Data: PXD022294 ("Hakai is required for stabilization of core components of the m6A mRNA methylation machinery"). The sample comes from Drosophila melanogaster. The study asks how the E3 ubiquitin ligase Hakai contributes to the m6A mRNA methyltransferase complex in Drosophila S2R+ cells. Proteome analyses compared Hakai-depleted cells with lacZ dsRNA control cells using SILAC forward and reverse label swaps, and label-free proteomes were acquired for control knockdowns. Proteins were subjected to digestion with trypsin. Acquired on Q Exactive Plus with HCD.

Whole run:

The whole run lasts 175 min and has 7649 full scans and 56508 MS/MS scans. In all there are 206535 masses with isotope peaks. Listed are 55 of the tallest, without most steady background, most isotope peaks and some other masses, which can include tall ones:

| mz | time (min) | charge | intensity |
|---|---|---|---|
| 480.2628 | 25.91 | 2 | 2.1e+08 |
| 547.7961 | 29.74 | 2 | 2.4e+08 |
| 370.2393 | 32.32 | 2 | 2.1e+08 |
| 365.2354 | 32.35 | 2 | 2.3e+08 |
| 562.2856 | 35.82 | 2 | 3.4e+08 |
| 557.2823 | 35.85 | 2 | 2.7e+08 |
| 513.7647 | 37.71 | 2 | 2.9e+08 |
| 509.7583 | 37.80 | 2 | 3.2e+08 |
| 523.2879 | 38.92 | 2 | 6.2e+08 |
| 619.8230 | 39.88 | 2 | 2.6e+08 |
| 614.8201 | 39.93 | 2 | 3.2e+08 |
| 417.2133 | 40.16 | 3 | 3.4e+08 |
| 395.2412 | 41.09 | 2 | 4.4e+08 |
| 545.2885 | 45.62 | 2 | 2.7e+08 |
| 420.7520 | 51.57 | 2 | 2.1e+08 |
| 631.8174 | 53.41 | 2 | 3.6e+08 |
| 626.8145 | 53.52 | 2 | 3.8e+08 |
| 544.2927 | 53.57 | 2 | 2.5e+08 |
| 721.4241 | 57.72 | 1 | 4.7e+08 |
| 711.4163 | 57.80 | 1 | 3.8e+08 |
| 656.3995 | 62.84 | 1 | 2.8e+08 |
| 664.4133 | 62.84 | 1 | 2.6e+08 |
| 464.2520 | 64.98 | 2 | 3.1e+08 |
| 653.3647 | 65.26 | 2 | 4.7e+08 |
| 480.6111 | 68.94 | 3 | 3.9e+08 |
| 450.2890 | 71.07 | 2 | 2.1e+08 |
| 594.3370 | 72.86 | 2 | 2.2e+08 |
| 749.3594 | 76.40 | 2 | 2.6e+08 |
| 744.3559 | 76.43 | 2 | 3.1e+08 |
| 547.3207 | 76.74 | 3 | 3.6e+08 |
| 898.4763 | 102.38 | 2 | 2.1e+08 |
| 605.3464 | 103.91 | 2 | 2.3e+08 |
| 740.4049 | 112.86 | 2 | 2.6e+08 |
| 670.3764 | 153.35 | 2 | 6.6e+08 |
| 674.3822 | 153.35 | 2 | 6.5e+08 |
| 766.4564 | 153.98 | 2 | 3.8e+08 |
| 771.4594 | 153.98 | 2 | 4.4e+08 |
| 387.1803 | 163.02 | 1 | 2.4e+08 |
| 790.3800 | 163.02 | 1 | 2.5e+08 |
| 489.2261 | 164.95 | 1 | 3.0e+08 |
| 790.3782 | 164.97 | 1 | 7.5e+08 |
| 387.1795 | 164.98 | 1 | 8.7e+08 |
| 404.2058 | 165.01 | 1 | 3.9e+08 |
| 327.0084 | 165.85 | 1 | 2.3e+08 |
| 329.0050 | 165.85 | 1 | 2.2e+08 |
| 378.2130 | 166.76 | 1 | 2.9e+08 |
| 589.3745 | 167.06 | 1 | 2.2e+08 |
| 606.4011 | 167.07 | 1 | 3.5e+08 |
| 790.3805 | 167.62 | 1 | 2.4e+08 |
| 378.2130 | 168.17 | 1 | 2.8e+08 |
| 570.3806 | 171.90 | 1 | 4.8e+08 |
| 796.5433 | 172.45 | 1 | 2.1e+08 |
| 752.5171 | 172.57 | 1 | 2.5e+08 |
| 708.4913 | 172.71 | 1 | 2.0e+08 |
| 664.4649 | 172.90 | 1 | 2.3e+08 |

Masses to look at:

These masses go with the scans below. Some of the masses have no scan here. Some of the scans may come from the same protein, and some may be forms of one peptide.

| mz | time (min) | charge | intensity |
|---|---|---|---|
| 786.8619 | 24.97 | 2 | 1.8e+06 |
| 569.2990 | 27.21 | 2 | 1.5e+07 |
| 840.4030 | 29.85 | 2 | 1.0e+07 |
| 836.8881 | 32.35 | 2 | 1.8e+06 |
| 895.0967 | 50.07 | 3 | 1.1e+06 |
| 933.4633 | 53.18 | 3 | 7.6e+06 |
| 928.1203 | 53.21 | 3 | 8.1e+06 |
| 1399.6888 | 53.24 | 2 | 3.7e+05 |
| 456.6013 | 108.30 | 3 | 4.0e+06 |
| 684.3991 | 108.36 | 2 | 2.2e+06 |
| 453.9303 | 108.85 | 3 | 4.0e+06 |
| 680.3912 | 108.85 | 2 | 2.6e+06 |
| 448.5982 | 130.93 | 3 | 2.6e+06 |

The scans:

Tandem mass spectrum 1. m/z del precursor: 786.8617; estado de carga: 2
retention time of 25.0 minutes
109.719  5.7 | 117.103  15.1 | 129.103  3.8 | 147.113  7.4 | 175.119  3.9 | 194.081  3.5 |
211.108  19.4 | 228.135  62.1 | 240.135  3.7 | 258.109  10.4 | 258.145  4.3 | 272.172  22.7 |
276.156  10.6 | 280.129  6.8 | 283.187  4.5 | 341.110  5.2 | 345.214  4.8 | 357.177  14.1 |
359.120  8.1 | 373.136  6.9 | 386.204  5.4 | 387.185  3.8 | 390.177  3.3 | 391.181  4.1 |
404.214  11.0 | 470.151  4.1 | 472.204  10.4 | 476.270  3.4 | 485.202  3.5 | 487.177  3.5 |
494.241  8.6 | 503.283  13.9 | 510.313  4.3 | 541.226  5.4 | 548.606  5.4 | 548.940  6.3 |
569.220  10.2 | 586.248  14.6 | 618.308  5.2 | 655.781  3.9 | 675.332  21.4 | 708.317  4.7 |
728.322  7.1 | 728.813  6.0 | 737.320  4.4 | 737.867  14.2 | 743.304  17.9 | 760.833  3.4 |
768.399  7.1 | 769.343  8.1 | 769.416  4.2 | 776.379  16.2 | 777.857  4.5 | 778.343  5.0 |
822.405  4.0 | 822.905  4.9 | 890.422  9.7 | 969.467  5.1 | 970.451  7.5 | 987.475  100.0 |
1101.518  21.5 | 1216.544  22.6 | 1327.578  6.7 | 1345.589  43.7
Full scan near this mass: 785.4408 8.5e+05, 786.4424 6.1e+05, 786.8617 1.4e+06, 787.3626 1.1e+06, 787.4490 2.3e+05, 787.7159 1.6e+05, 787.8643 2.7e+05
Suggested sequence: VQEDNPNTGDVQEK
Match confidence: 99%
Ions assigned:
m/z 129.10: y1-H2O
m/z 147.11: y1
m/z 211.11: b2-NH3
m/z 228.14: b2
m/z 258.11: internal QE
m/z 258.15: y2-H2O
m/z 276.16: y2
m/z 341.11: internal EDN-H2O
m/z 357.18: b3
m/z 359.12: internal EDN
m/z 373.14: internal QED
m/z 386.20: y3-H2O
m/z 387.19: y3-NH3
m/z 404.21: y3
m/z 472.20: b4
m/z 485.20: internal PNTGD
m/z 487.18: internal QEDN
m/z 494.24: y9^2
m/z 503.28: y4
m/z 569.22: b5-NH3
m/z 586.25: b5
m/z 618.31: y5
m/z 675.33: y6
m/z 728.32: y13-H2O^2
m/z 728.81: y13-NH3^2
m/z 737.32: y13^2
m/z 776.38: y7
m/z 777.86: precursor-H2O^2
m/z 778.34: precursor-NH3^2
m/z 890.42: y8
m/z 969.47: y9-H2O
m/z 970.45: y9-NH3
m/z 987.48: y9
m/z 1101.52: y10
m/z 1216.54: y11
m/z 1327.58: y12-H2O
m/z 1345.59: y12

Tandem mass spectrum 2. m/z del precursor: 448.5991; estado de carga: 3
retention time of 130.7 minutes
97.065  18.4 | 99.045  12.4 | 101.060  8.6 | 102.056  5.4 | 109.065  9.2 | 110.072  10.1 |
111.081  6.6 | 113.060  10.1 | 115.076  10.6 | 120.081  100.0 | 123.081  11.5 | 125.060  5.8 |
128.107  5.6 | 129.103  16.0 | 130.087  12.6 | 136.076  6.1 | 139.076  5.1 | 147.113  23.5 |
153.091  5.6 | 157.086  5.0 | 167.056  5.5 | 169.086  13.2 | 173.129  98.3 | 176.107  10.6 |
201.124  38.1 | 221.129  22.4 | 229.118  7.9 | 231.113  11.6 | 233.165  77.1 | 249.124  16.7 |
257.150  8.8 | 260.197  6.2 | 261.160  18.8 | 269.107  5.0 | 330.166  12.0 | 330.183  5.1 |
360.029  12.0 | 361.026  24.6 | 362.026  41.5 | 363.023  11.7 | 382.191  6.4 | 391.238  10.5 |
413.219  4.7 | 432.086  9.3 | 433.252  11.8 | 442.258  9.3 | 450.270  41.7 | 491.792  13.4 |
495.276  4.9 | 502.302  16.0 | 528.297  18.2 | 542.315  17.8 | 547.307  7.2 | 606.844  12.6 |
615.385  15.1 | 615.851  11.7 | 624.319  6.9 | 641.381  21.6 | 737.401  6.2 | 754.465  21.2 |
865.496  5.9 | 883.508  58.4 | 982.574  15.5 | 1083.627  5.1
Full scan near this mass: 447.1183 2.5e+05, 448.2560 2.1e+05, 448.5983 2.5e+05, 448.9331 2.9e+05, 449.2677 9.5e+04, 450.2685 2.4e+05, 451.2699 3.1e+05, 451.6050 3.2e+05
Suggested sequence: IFTVEILHMIK
Match confidence: 99%
Ions assigned:
m/z 102.06: Imm-E
m/z 110.07: Imm-H
m/z 120.08: Imm-F
m/z 129.10: y1-H2O
m/z 130.09: y1-NH3
m/z 147.11: y1
m/z 173.13: internal TV-CO
m/z 201.12: internal TV
m/z 221.13: internal FT-CO
m/z 229.12: internal VE
m/z 231.11: internal FT-H2O
m/z 233.17: a2
m/z 249.12: internal FT
m/z 260.20: y2
m/z 261.16: b2
m/z 269.11: internal HM
m/z 330.17: internal TVE
m/z 382.19: internal LHM
m/z 391.24: y3
m/z 433.25: y7-H2O^2
m/z 442.26: y7^2
m/z 491.79: y8^2
m/z 495.28: internal ILHM
m/z 528.30: y4
m/z 542.32: y9^2
m/z 606.84: y10-H2O^2
m/z 615.85: y10^2
m/z 641.38: y5
m/z 754.47: y6
m/z 865.50: y7-H2O
m/z 883.51: y7
m/z 982.57: y8
m/z 1083.63: y9

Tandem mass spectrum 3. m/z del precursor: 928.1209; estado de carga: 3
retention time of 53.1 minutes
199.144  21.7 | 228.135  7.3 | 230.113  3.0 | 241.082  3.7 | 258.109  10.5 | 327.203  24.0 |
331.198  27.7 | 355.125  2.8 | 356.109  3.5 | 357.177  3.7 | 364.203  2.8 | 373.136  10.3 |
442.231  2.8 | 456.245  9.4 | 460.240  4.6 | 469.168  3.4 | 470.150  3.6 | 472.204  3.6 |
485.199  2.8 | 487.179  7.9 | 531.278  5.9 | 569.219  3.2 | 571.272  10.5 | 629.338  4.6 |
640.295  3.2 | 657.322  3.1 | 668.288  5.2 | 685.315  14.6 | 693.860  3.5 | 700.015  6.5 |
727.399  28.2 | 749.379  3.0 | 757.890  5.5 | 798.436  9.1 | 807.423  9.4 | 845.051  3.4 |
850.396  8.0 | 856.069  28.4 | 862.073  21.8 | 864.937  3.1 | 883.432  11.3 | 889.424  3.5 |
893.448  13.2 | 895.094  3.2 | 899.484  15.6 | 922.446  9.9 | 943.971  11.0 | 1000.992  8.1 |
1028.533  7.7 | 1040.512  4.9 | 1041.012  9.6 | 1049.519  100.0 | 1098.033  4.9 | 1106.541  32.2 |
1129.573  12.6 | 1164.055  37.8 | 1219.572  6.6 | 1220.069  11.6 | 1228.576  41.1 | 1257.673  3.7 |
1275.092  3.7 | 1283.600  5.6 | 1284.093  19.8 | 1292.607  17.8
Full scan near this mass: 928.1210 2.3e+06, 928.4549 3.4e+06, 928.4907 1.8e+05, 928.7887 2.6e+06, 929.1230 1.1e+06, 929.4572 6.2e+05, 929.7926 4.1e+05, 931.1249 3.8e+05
Suggested sequence: VVQEDNPNTGDVQEKTETAPVAEPSK
Match confidence: 99%
Ions assigned:
m/z 199.14: b2
m/z 228.14: internal VQ
m/z 230.11: internal QE-CO
m/z 258.11: internal QE
m/z 327.20: b3
m/z 331.20: y3
m/z 355.13: internal QED-H2O
m/z 357.18: internal VQE
m/z 364.20: y7^2
m/z 373.14: internal QED
m/z 442.23: y4-H2O
m/z 456.25: b4
m/z 460.24: y4
m/z 472.20: internal VQED
m/z 485.20: internal PNTGD
m/z 487.18: internal QEDN
m/z 531.28: y5
m/z 571.27: b5
m/z 629.34: y12^2
m/z 657.32: a6
m/z 668.29: b6-NH3
m/z 685.32: b6
m/z 693.86: y13^2
m/z 727.40: y7
m/z 749.38: y14-NH3^2
m/z 757.89: y14^2
m/z 798.44: y8
m/z 807.42: y15^2
m/z 862.07: y24^3
m/z 864.94: y16^2
m/z 893.45: y17^2
m/z 895.09: y25^3
m/z 899.48: y9
m/z 922.45: precursor-NH3^3
m/z 943.97: y18^2
m/z 1000.99: y19^2
m/z 1028.53: y10
m/z 1040.51: y20-H2O^2
m/z 1041.01: y20-NH3^2
m/z 1049.52: y20^2
m/z 1098.03: y21-NH3^2
m/z 1106.54: y21^2
m/z 1129.57: y11
m/z 1164.06: y22^2
m/z 1219.57: y23-H2O^2
m/z 1220.07: y23-NH3^2
m/z 1228.58: y23^2
m/z 1257.67: y12
m/z 1283.60: y24-H2O^2
m/z 1284.09: y24-NH3^2
m/z 1292.61: y24^2

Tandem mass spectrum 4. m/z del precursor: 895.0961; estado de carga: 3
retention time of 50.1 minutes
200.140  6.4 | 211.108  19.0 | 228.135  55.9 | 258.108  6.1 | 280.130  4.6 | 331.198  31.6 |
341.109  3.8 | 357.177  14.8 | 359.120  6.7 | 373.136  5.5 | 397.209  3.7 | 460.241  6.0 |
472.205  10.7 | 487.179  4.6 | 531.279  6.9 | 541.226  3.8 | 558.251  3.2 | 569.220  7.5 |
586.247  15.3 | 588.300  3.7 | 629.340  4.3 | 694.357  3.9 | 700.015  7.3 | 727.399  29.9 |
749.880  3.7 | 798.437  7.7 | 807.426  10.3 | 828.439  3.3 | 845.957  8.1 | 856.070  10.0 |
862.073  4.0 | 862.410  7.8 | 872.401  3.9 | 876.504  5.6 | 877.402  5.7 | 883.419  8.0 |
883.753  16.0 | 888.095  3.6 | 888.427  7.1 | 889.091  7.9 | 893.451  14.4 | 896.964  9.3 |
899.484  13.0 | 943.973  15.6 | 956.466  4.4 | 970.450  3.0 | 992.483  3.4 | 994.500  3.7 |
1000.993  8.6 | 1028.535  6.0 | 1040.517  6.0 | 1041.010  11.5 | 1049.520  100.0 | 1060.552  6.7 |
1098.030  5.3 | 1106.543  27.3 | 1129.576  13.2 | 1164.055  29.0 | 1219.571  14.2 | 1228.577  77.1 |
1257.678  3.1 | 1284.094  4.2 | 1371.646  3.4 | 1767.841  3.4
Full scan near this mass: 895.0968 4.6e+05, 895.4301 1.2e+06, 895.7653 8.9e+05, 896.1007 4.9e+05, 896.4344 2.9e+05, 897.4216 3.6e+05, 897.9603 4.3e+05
Against scan 3, the neutral mass is about 99.07 Da lighter. The peaks in common include scan 3's y17^2, y18^2, y19^2, y20^2, y21^2, y22^2, y23^2 and y24^3. Shifted by that mass: that scan's b3 to 228.14 (b2 here), b4 to 357.18 (b3 here), b5 to 472.21 (b4 here), b6 to 586.25 (b5 here).
Suggested sequence: VQEDNPNTGDVQEKTETAPVAEPSK
Match confidence: 99%
Ions assigned:
m/z 200.14: a2
m/z 211.11: b2-NH3
m/z 228.14: b2
m/z 258.11: internal QE
m/z 331.20: y3
m/z 341.11: internal EDN-H2O
m/z 357.18: b3
m/z 359.12: internal EDN
m/z 373.14: internal QED
m/z 397.21: internal PVAE
m/z 460.24: y4
m/z 472.21: b4
m/z 487.18: internal QEDN
m/z 531.28: y5
m/z 558.25: a5
m/z 569.22: b5-NH3
m/z 586.25: b5
m/z 629.34: y12^2
m/z 727.40: y7
m/z 798.44: y8
m/z 807.43: y15^2
m/z 862.07: y24^3
m/z 862.41: y24^3 M+1
m/z 889.09: precursor-H2O^3
m/z 893.45: y17^2
m/z 899.48: y9
m/z 943.97: y18^2
m/z 992.48: y19-NH3^2
m/z 1000.99: y19^2
m/z 1028.54: y10
m/z 1040.52: y20-H2O^2
m/z 1041.01: y20-NH3^2
m/z 1049.52: y20^2
m/z 1098.03: y21-NH3^2
m/z 1106.54: y21^2
m/z 1129.58: y11
m/z 1164.06: y22^2
m/z 1219.57: y23-H2O^2
m/z 1228.58: y23^2
m/z 1257.68: y12
m/z 1284.09: y24-NH3^2

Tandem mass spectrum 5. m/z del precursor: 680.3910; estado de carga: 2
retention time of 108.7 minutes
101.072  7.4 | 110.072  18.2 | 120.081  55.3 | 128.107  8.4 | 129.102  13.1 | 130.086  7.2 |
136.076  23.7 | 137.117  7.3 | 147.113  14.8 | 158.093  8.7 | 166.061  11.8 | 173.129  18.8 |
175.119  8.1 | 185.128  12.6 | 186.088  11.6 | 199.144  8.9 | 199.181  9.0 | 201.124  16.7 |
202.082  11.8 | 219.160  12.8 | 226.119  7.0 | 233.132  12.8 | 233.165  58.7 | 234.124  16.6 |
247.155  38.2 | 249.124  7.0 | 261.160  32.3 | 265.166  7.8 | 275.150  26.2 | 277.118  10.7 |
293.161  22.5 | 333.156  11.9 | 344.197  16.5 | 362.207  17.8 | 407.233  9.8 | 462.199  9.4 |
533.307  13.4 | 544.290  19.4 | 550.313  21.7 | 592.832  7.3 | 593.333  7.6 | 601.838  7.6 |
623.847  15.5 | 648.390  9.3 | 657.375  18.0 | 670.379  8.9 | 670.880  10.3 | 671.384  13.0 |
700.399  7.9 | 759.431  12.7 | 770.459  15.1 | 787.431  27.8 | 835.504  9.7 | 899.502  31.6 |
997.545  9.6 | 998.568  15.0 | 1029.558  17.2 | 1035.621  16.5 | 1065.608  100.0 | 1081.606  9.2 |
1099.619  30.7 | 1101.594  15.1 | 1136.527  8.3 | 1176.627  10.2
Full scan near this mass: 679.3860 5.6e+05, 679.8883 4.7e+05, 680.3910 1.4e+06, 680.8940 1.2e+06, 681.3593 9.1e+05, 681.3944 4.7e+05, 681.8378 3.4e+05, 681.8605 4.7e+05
Relative to scan 2, the neutral mass is about 15.99 Da heavier. Recurring here: scan 2's b2 and y1. Moved by the same mass: that scan's y3 to 407.23, y4 to 544.29, y5 to 657.38, y6 to 770.46, y7 to 899.50.
Suggested sequence: IFTVEILHM[+15.9949]IK
Match confidence: 99%
Ions assigned:
m/z 110.07: Imm-H
m/z 120.08: Imm-F
m/z 129.10: y1-H2O
m/z 130.09: y1-NH3
m/z 147.11: y1
m/z 233.17: a2
m/z 261.16: b2
m/z 344.20: b3-H2O
m/z 362.21: b3
m/z 407.23: y3
m/z 544.29: y4
m/z 550.31: y9^2
m/z 623.85: y10^2
m/z 648.39: precursor-CH4SO^2
m/z 657.38: y5
m/z 671.38: precursor-H2O^2
m/z 770.46: y6
m/z 835.50: y7-CH4SO
m/z 899.50: y7
m/z 998.57: y8
m/z 1035.62: y9-CH4SO
m/z 1081.61: y9-H2O
m/z 1099.62: y9

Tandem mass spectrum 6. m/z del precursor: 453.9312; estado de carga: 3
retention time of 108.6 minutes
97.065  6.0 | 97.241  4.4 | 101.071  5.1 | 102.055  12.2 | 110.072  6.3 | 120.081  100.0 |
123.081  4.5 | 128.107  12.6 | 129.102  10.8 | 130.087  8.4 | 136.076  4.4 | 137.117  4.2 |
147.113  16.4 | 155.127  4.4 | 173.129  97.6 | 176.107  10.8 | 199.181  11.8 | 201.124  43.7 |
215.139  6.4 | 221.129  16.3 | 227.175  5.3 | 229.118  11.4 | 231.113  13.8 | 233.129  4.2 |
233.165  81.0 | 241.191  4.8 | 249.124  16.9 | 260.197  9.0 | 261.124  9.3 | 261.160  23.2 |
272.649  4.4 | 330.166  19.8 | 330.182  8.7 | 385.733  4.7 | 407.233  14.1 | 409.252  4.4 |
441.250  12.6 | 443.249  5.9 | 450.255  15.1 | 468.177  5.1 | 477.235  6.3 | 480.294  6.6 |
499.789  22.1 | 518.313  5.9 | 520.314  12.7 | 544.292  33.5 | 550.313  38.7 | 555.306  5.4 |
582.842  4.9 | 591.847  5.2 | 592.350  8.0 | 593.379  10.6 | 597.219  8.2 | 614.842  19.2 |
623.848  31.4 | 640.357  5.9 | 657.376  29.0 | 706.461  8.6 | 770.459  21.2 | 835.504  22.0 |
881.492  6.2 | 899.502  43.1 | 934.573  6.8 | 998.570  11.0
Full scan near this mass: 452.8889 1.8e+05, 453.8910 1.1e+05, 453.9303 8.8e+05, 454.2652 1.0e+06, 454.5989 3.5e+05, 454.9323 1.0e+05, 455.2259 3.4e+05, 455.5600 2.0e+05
The same neutral mass as scan 5, at another charge and at about the same time. The peaks in common include scan 5's y3, y4, y5, y6, y7, y8, y9^2 and y10^2.
Suggested sequence: IFTVEILHM[+15.9949]IK
Match confidence: 99%
Ions assigned:
m/z 102.06: Imm-E
m/z 110.07: Imm-H
m/z 120.08: Imm-F
m/z 129.10: y1-H2O
m/z 130.09: y1-NH3
m/z 147.11: y1
m/z 173.13: internal TV-CO
m/z 199.18: internal IL-CO
m/z 201.12: internal TV
m/z 221.13: internal FT-CO
m/z 227.18: internal IL
m/z 229.12: internal VE
m/z 231.11: internal FT-H2O
m/z 233.17: a2
m/z 249.12: internal FT
m/z 260.20: y2
m/z 261.16: b2
m/z 272.65: y4^2
m/z 330.17: internal TVE
m/z 385.73: y6^2
m/z 407.23: y3
m/z 441.25: y7-H2O^2
m/z 443.25: internal TVEI
m/z 450.26: y7^2
m/z 477.24: internal FTVE
m/z 480.29: y4-CH4SO
m/z 499.79: y8^2
m/z 518.31: y9-CH4SO^2
m/z 544.29: y4
m/z 550.31: y9^2
m/z 591.85: y10-CH4SO^2
m/z 593.38: y5-CH4SO
m/z 614.84: y10-H2O^2
m/z 623.85: y10^2
m/z 657.38: y5
m/z 706.46: y6-CH4SO
m/z 770.46: y6
m/z 835.50: y7-CH4SO
m/z 881.49: y7-H2O
m/z 899.50: y7
m/z 934.57: y8-CH4SO
m/z 998.57: y8

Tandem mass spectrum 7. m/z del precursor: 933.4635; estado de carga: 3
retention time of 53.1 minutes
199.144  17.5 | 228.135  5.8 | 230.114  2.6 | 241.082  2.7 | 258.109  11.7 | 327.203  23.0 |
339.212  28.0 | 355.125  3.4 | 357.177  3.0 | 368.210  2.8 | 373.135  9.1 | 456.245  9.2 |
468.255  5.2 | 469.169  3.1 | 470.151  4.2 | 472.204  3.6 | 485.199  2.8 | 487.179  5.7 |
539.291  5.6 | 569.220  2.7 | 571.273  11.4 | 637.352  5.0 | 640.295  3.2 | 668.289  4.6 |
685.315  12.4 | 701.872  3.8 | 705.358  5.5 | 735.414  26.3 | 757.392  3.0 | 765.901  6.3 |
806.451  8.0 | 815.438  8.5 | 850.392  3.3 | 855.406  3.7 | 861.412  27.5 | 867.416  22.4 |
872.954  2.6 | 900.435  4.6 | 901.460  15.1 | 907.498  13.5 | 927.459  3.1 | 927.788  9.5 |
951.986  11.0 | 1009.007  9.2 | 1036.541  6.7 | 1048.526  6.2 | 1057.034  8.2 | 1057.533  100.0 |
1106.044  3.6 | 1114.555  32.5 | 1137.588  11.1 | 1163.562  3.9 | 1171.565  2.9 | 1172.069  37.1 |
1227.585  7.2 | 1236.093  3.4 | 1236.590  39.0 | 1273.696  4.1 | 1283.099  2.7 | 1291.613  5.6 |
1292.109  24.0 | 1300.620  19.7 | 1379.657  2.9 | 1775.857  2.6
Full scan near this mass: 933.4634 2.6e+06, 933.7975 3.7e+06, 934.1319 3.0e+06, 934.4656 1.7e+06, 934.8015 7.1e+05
Compared with scan 3, this peptide measures about 16.03 Da heavier. Recurring here: that scan's b2, b3, b4, b5 and b6. Shifted by that mass, divided by the ion's charge: that scan's y12 to 1273.70, y12^2 to 637.35, y13^2 to 701.87, y14^2 to 765.90, y15^2 to 815.44.
Suggested sequence: VVQEDNPNTGDVQEK[+8.0142]TETAPVAEPSK[+8.0142]
Match confidence: 99%
Ions assigned:
m/z 199.14: b2
m/z 228.14: internal VQ
m/z 230.11: internal QE-CO
m/z 258.11: internal QE
m/z 327.20: b3
m/z 339.21: y3
m/z 355.13: internal QED-H2O
m/z 357.18: internal VQE
m/z 368.21: y7^2
m/z 373.14: internal QED
m/z 456.25: b4
m/z 468.26: y4
m/z 472.20: internal VQED
m/z 485.20: internal PNTGD
m/z 487.18: internal QEDN
m/z 539.29: y5
m/z 571.27: b5
m/z 637.35: y12^2
m/z 668.29: b6-NH3
m/z 685.32: b6
m/z 701.87: y13^2
m/z 735.41: y7
m/z 757.39: y14-NH3^2
m/z 765.90: y14^2
m/z 806.45: y8
m/z 815.44: y15^2
m/z 867.42: y24^3
m/z 872.95: y16^2
m/z 900.44: y25^3
m/z 901.46: y17^2
m/z 907.50: y9
m/z 927.46: precursor-H2O^3
m/z 927.79: precursor-NH3^3
m/z 951.99: y18^2
m/z 1009.01: y19^2
m/z 1036.54: y10
m/z 1048.53: y20-H2O^2
m/z 1057.53: y20^2
m/z 1106.04: y21-NH3^2
m/z 1114.56: y21^2
m/z 1137.59: y11
m/z 1163.56: y22-NH3^2
m/z 1172.07: y22^2
m/z 1227.59: y23-H2O^2
m/z 1236.59: y23^2
m/z 1273.70: y12
m/z 1291.61: y24-H2O^2
m/z 1292.11: y24-NH3^2
m/z 1300.62: y24^2

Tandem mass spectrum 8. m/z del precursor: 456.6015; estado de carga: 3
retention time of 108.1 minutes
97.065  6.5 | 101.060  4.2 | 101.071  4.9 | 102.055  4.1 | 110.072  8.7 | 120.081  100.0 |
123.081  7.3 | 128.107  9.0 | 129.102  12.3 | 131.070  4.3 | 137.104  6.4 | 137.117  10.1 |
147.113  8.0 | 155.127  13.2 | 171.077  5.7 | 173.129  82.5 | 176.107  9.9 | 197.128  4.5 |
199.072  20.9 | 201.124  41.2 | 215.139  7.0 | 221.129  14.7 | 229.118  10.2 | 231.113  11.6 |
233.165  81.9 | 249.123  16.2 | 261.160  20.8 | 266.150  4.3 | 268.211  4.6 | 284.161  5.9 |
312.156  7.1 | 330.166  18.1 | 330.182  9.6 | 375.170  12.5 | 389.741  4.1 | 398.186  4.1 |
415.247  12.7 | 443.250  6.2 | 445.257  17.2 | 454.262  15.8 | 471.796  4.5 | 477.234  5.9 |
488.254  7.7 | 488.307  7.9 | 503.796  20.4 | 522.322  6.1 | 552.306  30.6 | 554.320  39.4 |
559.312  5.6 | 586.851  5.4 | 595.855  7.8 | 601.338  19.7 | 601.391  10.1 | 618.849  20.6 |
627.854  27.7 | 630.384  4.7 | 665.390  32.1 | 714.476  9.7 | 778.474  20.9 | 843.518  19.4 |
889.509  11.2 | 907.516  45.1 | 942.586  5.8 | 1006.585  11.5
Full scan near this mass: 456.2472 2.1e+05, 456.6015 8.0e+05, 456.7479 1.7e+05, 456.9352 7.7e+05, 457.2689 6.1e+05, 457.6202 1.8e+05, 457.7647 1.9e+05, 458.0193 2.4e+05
Compared with scan 6, this peptide measures about 8.01 Da heavier. Recurring here: that scan's b2. Moved by the same mass: scan 6's y1 to 155.13, y2 to 268.21, y3 to 415.25, y4 to 552.31, y5 to 665.39.
Suggested sequence: IFTVEILHM[+15.9949]IK[+8.0142]
Match confidence: 99%
Ions assigned:
m/z 102.06: Imm-E
m/z 110.07: Imm-H
m/z 120.08: Imm-F
m/z 137.12: y1-H2O
m/z 155.13: y1
m/z 173.13: internal TV-CO
m/z 201.12: internal TV
m/z 221.13: internal FT-CO
m/z 229.12: internal VE
m/z 231.11: internal FT-H2O
m/z 233.17: a2
m/z 249.12: internal FT
m/z 261.16: b2
m/z 268.21: y2
m/z 312.16: internal TVE-H2O
m/z 330.17: internal TVE
m/z 389.74: y6^2
m/z 398.19: internal LHM[+15.9949]
m/z 415.25: y3
m/z 443.25: internal TVEI
m/z 445.26: y7-H2O^2
m/z 454.26: y7^2
m/z 471.80: y8-CH4SO^2
m/z 477.23: internal FTVE
m/z 488.31: y4-CH4SO
m/z 503.80: y8^2
m/z 522.32: y9-CH4SO^2
m/z 552.31: y4
m/z 554.32: y9^2
m/z 595.86: y10-CH4SO^2
m/z 601.39: y5-CH4SO
m/z 618.85: y10-H2O^2
m/z 627.85: y10^2
m/z 665.39: y5
m/z 714.48: y6-CH4SO
m/z 778.47: y6
m/z 843.52: y7-CH4SO
m/z 889.51: y7-H2O
m/z 907.52: y7
m/z 942.59: y8-CH4SO
m/z 1006.59: y8

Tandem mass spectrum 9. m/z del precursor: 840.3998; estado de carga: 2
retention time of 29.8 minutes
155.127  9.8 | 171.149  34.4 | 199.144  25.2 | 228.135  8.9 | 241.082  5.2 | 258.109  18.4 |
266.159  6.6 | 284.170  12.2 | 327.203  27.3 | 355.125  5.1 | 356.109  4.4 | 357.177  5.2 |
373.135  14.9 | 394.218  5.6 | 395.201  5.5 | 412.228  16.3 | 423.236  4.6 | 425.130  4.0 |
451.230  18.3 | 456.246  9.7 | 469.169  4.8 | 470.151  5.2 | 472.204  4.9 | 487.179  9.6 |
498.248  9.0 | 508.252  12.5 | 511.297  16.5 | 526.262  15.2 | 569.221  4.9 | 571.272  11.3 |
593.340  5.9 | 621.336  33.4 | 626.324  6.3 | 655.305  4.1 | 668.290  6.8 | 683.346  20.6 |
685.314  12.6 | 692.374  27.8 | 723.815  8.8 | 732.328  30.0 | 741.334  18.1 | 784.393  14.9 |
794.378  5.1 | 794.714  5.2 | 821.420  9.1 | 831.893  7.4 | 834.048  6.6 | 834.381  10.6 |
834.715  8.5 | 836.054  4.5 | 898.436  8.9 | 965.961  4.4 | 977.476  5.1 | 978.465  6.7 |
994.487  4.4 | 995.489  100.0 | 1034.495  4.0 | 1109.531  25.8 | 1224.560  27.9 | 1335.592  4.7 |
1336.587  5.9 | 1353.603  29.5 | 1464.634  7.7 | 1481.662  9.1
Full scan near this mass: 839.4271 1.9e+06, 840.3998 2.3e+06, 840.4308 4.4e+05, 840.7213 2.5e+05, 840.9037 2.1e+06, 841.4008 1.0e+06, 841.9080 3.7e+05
Against scan 7, the neutral mass is about 1118.58 Da lighter. The peaks in common include scan 7's b2, b3, b4, b5 and b6. Moved by the same mass, divided by the ion's charge: that scan's y20^2 to 498.25 (y9^2 here), y24^2 to 741.33 (y13^2 here).
Suggested sequence: VVQEDNPNTGDVQEK[+8.0142]
Match confidence: 90%
Ions assigned:
m/z 155.13: y1
m/z 171.15: a2
m/z 199.14: b2
m/z 228.14: internal VQ
m/z 258.11: internal QE
m/z 266.16: y2-H2O
m/z 284.17: y2
m/z 327.20: b3
m/z 355.13: internal QED-H2O
m/z 357.18: internal VQE
m/z 373.14: internal QED
m/z 394.22: y3-H2O
m/z 395.20: y3-NH3
m/z 412.23: y3
m/z 456.25: b4
m/z 472.20: internal VQED
m/z 487.18: internal QEDN
m/z 498.25: y9^2
m/z 511.30: y4
m/z 571.27: b5
m/z 626.32: y5
m/z 668.29: b6-NH3
m/z 683.35: y6
m/z 685.31: b6
m/z 732.33: y13-H2O^2
m/z 741.33: y13^2
m/z 784.39: y7
m/z 831.89: precursor-NH3^2
m/z 898.44: y8
m/z 977.48: y9-H2O
m/z 978.47: y9-NH3
m/z 995.49: y9
m/z 1109.53: y10
m/z 1224.56: y11
m/z 1335.59: y12-H2O
m/z 1336.59: y12-NH3
m/z 1353.60: y12
m/z 1464.63: y13-NH3
m/z 1481.66: y13

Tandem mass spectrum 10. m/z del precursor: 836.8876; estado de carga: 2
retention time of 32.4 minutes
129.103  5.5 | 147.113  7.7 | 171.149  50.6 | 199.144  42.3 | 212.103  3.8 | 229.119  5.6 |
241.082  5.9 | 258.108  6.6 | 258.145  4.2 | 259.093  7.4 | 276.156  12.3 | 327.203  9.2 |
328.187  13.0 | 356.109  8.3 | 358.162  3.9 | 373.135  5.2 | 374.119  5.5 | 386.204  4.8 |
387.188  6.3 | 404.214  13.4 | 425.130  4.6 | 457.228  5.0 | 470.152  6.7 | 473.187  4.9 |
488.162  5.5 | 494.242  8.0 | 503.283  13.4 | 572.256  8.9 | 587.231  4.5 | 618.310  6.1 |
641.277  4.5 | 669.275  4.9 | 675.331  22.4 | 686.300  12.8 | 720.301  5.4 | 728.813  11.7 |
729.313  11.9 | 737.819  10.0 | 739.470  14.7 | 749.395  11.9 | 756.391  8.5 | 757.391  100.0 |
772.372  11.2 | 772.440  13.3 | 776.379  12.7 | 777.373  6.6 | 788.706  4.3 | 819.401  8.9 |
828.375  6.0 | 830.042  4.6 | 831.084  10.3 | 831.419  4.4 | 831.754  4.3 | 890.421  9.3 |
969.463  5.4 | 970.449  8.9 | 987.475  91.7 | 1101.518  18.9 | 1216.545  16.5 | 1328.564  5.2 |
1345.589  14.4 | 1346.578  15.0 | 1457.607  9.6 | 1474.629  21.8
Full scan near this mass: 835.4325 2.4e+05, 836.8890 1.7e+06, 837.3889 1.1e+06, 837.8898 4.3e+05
Compared with scan 9, the neutral mass is about 7.02 Da lighter. Recurring here: scan 9's b2. Shifted by that mass, divided by the ion's charge: that scan's y13 to 1474.63, y13^2 to 737.82.
Suggested sequence: VVQ[+0.9840]EDNPNTGDVQEK
Match confidence: 90%
Ions assigned:
m/z 129.10: y1-H2O
m/z 147.11: y1
m/z 171.15: a2
m/z 199.14: b2
m/z 212.10: internal NP
m/z 229.12: internal VQ[+0.9840]
m/z 241.08: internal Q[+0.9840]E-H2O
m/z 258.11: internal QE
m/z 258.15: y2-H2O
m/z 259.09: internal Q[+0.9840]E
m/z 276.16: y2
m/z 328.19: b3
m/z 356.11: internal Q[+0.9840]ED-H2O
m/z 358.16: internal VQ[+0.9840]E
m/z 374.12: internal Q[+0.9840]ED
m/z 386.20: y3-H2O
m/z 387.19: y3-NH3
m/z 404.21: y3
m/z 457.23: b4
m/z 473.19: internal VQ[+0.9840]ED
m/z 488.16: internal Q[+0.9840]EDN
m/z 494.24: y9^2
m/z 503.28: y4
m/z 572.26: b5
m/z 618.31: y5
m/z 669.28: b6-NH3
m/z 675.33: y6
m/z 686.30: b6
m/z 728.81: y13-H2O^2
m/z 729.31: y13-NH3^2
m/z 737.82: y13^2
m/z 776.38: y7
m/z 828.38: precursor-NH3^2
m/z 890.42: y8
m/z 969.46: y9-H2O
m/z 970.45: y9-NH3
m/z 987.48: y9
m/z 1101.52: y10
m/z 1216.55: y11
m/z 1328.56: y12-NH3
m/z 1345.59: y12
m/z 1457.61: y13-NH3
m/z 1474.63: y13

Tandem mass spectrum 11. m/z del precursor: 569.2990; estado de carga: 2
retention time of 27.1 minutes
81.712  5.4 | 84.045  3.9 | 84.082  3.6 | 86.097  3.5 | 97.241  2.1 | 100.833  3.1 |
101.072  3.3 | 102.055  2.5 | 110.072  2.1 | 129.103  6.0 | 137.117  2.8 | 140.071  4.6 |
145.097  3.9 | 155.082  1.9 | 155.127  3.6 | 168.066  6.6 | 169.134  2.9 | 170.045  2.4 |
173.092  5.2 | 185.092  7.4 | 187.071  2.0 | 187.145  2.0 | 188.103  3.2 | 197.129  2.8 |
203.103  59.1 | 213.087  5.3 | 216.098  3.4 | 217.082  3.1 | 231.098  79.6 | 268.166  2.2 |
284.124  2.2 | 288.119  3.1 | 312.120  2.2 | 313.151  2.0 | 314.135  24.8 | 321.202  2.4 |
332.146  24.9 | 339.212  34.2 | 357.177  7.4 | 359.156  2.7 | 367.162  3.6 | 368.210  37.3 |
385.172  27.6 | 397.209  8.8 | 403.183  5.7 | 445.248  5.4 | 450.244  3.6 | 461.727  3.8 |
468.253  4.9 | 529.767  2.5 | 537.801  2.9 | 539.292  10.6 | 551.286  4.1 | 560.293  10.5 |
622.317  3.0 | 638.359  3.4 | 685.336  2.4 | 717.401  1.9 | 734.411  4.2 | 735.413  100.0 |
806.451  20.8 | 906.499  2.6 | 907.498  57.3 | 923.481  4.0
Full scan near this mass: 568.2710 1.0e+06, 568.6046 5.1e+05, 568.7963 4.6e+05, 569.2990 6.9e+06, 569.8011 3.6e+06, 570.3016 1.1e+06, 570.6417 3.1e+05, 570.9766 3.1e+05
Relative to scan 7, the neutral mass is about 1660.79 Da lighter. The peaks in common include that scan's y3, y4, y5, y7, y7^2, y8 and y9.
Suggested sequence: TETAPVAEPSK[+8.0142]
Match confidence: 99%
Ions assigned:
m/z 84.05: Imm-E-H2O
m/z 102.06: Imm-E
m/z 137.12: y1-H2O
m/z 145.10: internal TA-CO
m/z 155.08: internal TA-H2O
m/z 155.13: y1
m/z 169.13: internal PV-CO
m/z 173.09: internal TA
m/z 185.09: internal PS
m/z 197.13: internal PV
m/z 203.10: a2
m/z 213.09: b2-H2O
m/z 231.10: b2
m/z 268.17: internal APV
m/z 314.14: b3-H2O
m/z 321.20: y3-H2O
m/z 332.15: b3
m/z 339.21: y3
m/z 368.21: y7^2
m/z 385.17: b4-H2O
m/z 397.21: internal PVAE
m/z 403.18: b4
m/z 445.25: y9-H2O^2
m/z 450.24: y4-H2O
m/z 468.25: y4
m/z 539.29: y5
m/z 560.29: precursor-H2O^2
m/z 638.36: y6
m/z 717.40: y7-H2O
m/z 735.41: y7
m/z 806.45: y8
m/z 907.50: y9

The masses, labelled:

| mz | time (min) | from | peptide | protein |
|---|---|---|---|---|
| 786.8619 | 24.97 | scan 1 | VQEDNPNTGDVQEK | Srp68 |
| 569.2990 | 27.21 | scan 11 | TETAPVAEPSK[+8.0142] | Srp68 |
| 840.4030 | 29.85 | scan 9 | VVQEDNPNTGDVQEK[+8.0142] | Srp68 |
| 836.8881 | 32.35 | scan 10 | VVQ[+0.9840]EDNPNTGDVQEK | Srp68 |
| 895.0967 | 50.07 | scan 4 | VQEDNPNTGDVQEKTETAPVAEPSK | Srp68 |
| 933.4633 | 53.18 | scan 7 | VVQEDNPNTGDVQEK[+8.0142]TETAPVAEPSK[+8.0142] | Srp68 |
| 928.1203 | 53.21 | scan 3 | VVQEDNPNTGDVQEKTETAPVAEPSK | Srp68 |
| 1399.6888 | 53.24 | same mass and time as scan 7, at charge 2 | VVQEDNPNTGDVQEK[+8.0142]TETAPVAEPSK[+8.0142] | Srp68 |
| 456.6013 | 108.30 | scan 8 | IFTVEILHM[+15.9949]IK[+8.0142] | Srp68 |
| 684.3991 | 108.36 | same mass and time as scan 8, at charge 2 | IFTVEILHM[+15.9949]IK[+8.0142] | Srp68 |
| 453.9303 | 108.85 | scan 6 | IFTVEILHM[+15.9949]IK | Srp68 |
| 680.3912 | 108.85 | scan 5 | IFTVEILHM[+15.9949]IK | Srp68 |
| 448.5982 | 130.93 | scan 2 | IFTVEILHMIK | Srp68 |

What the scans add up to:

- Scans 1, 2, 3, 4, 5, 6, 7, 8, 9, 10 and 11: 6 peptides of Signal recognition particle subunit SRP68 (Srp68, Q9VSS2). These scans cover residues 2-38 of its 604 residues.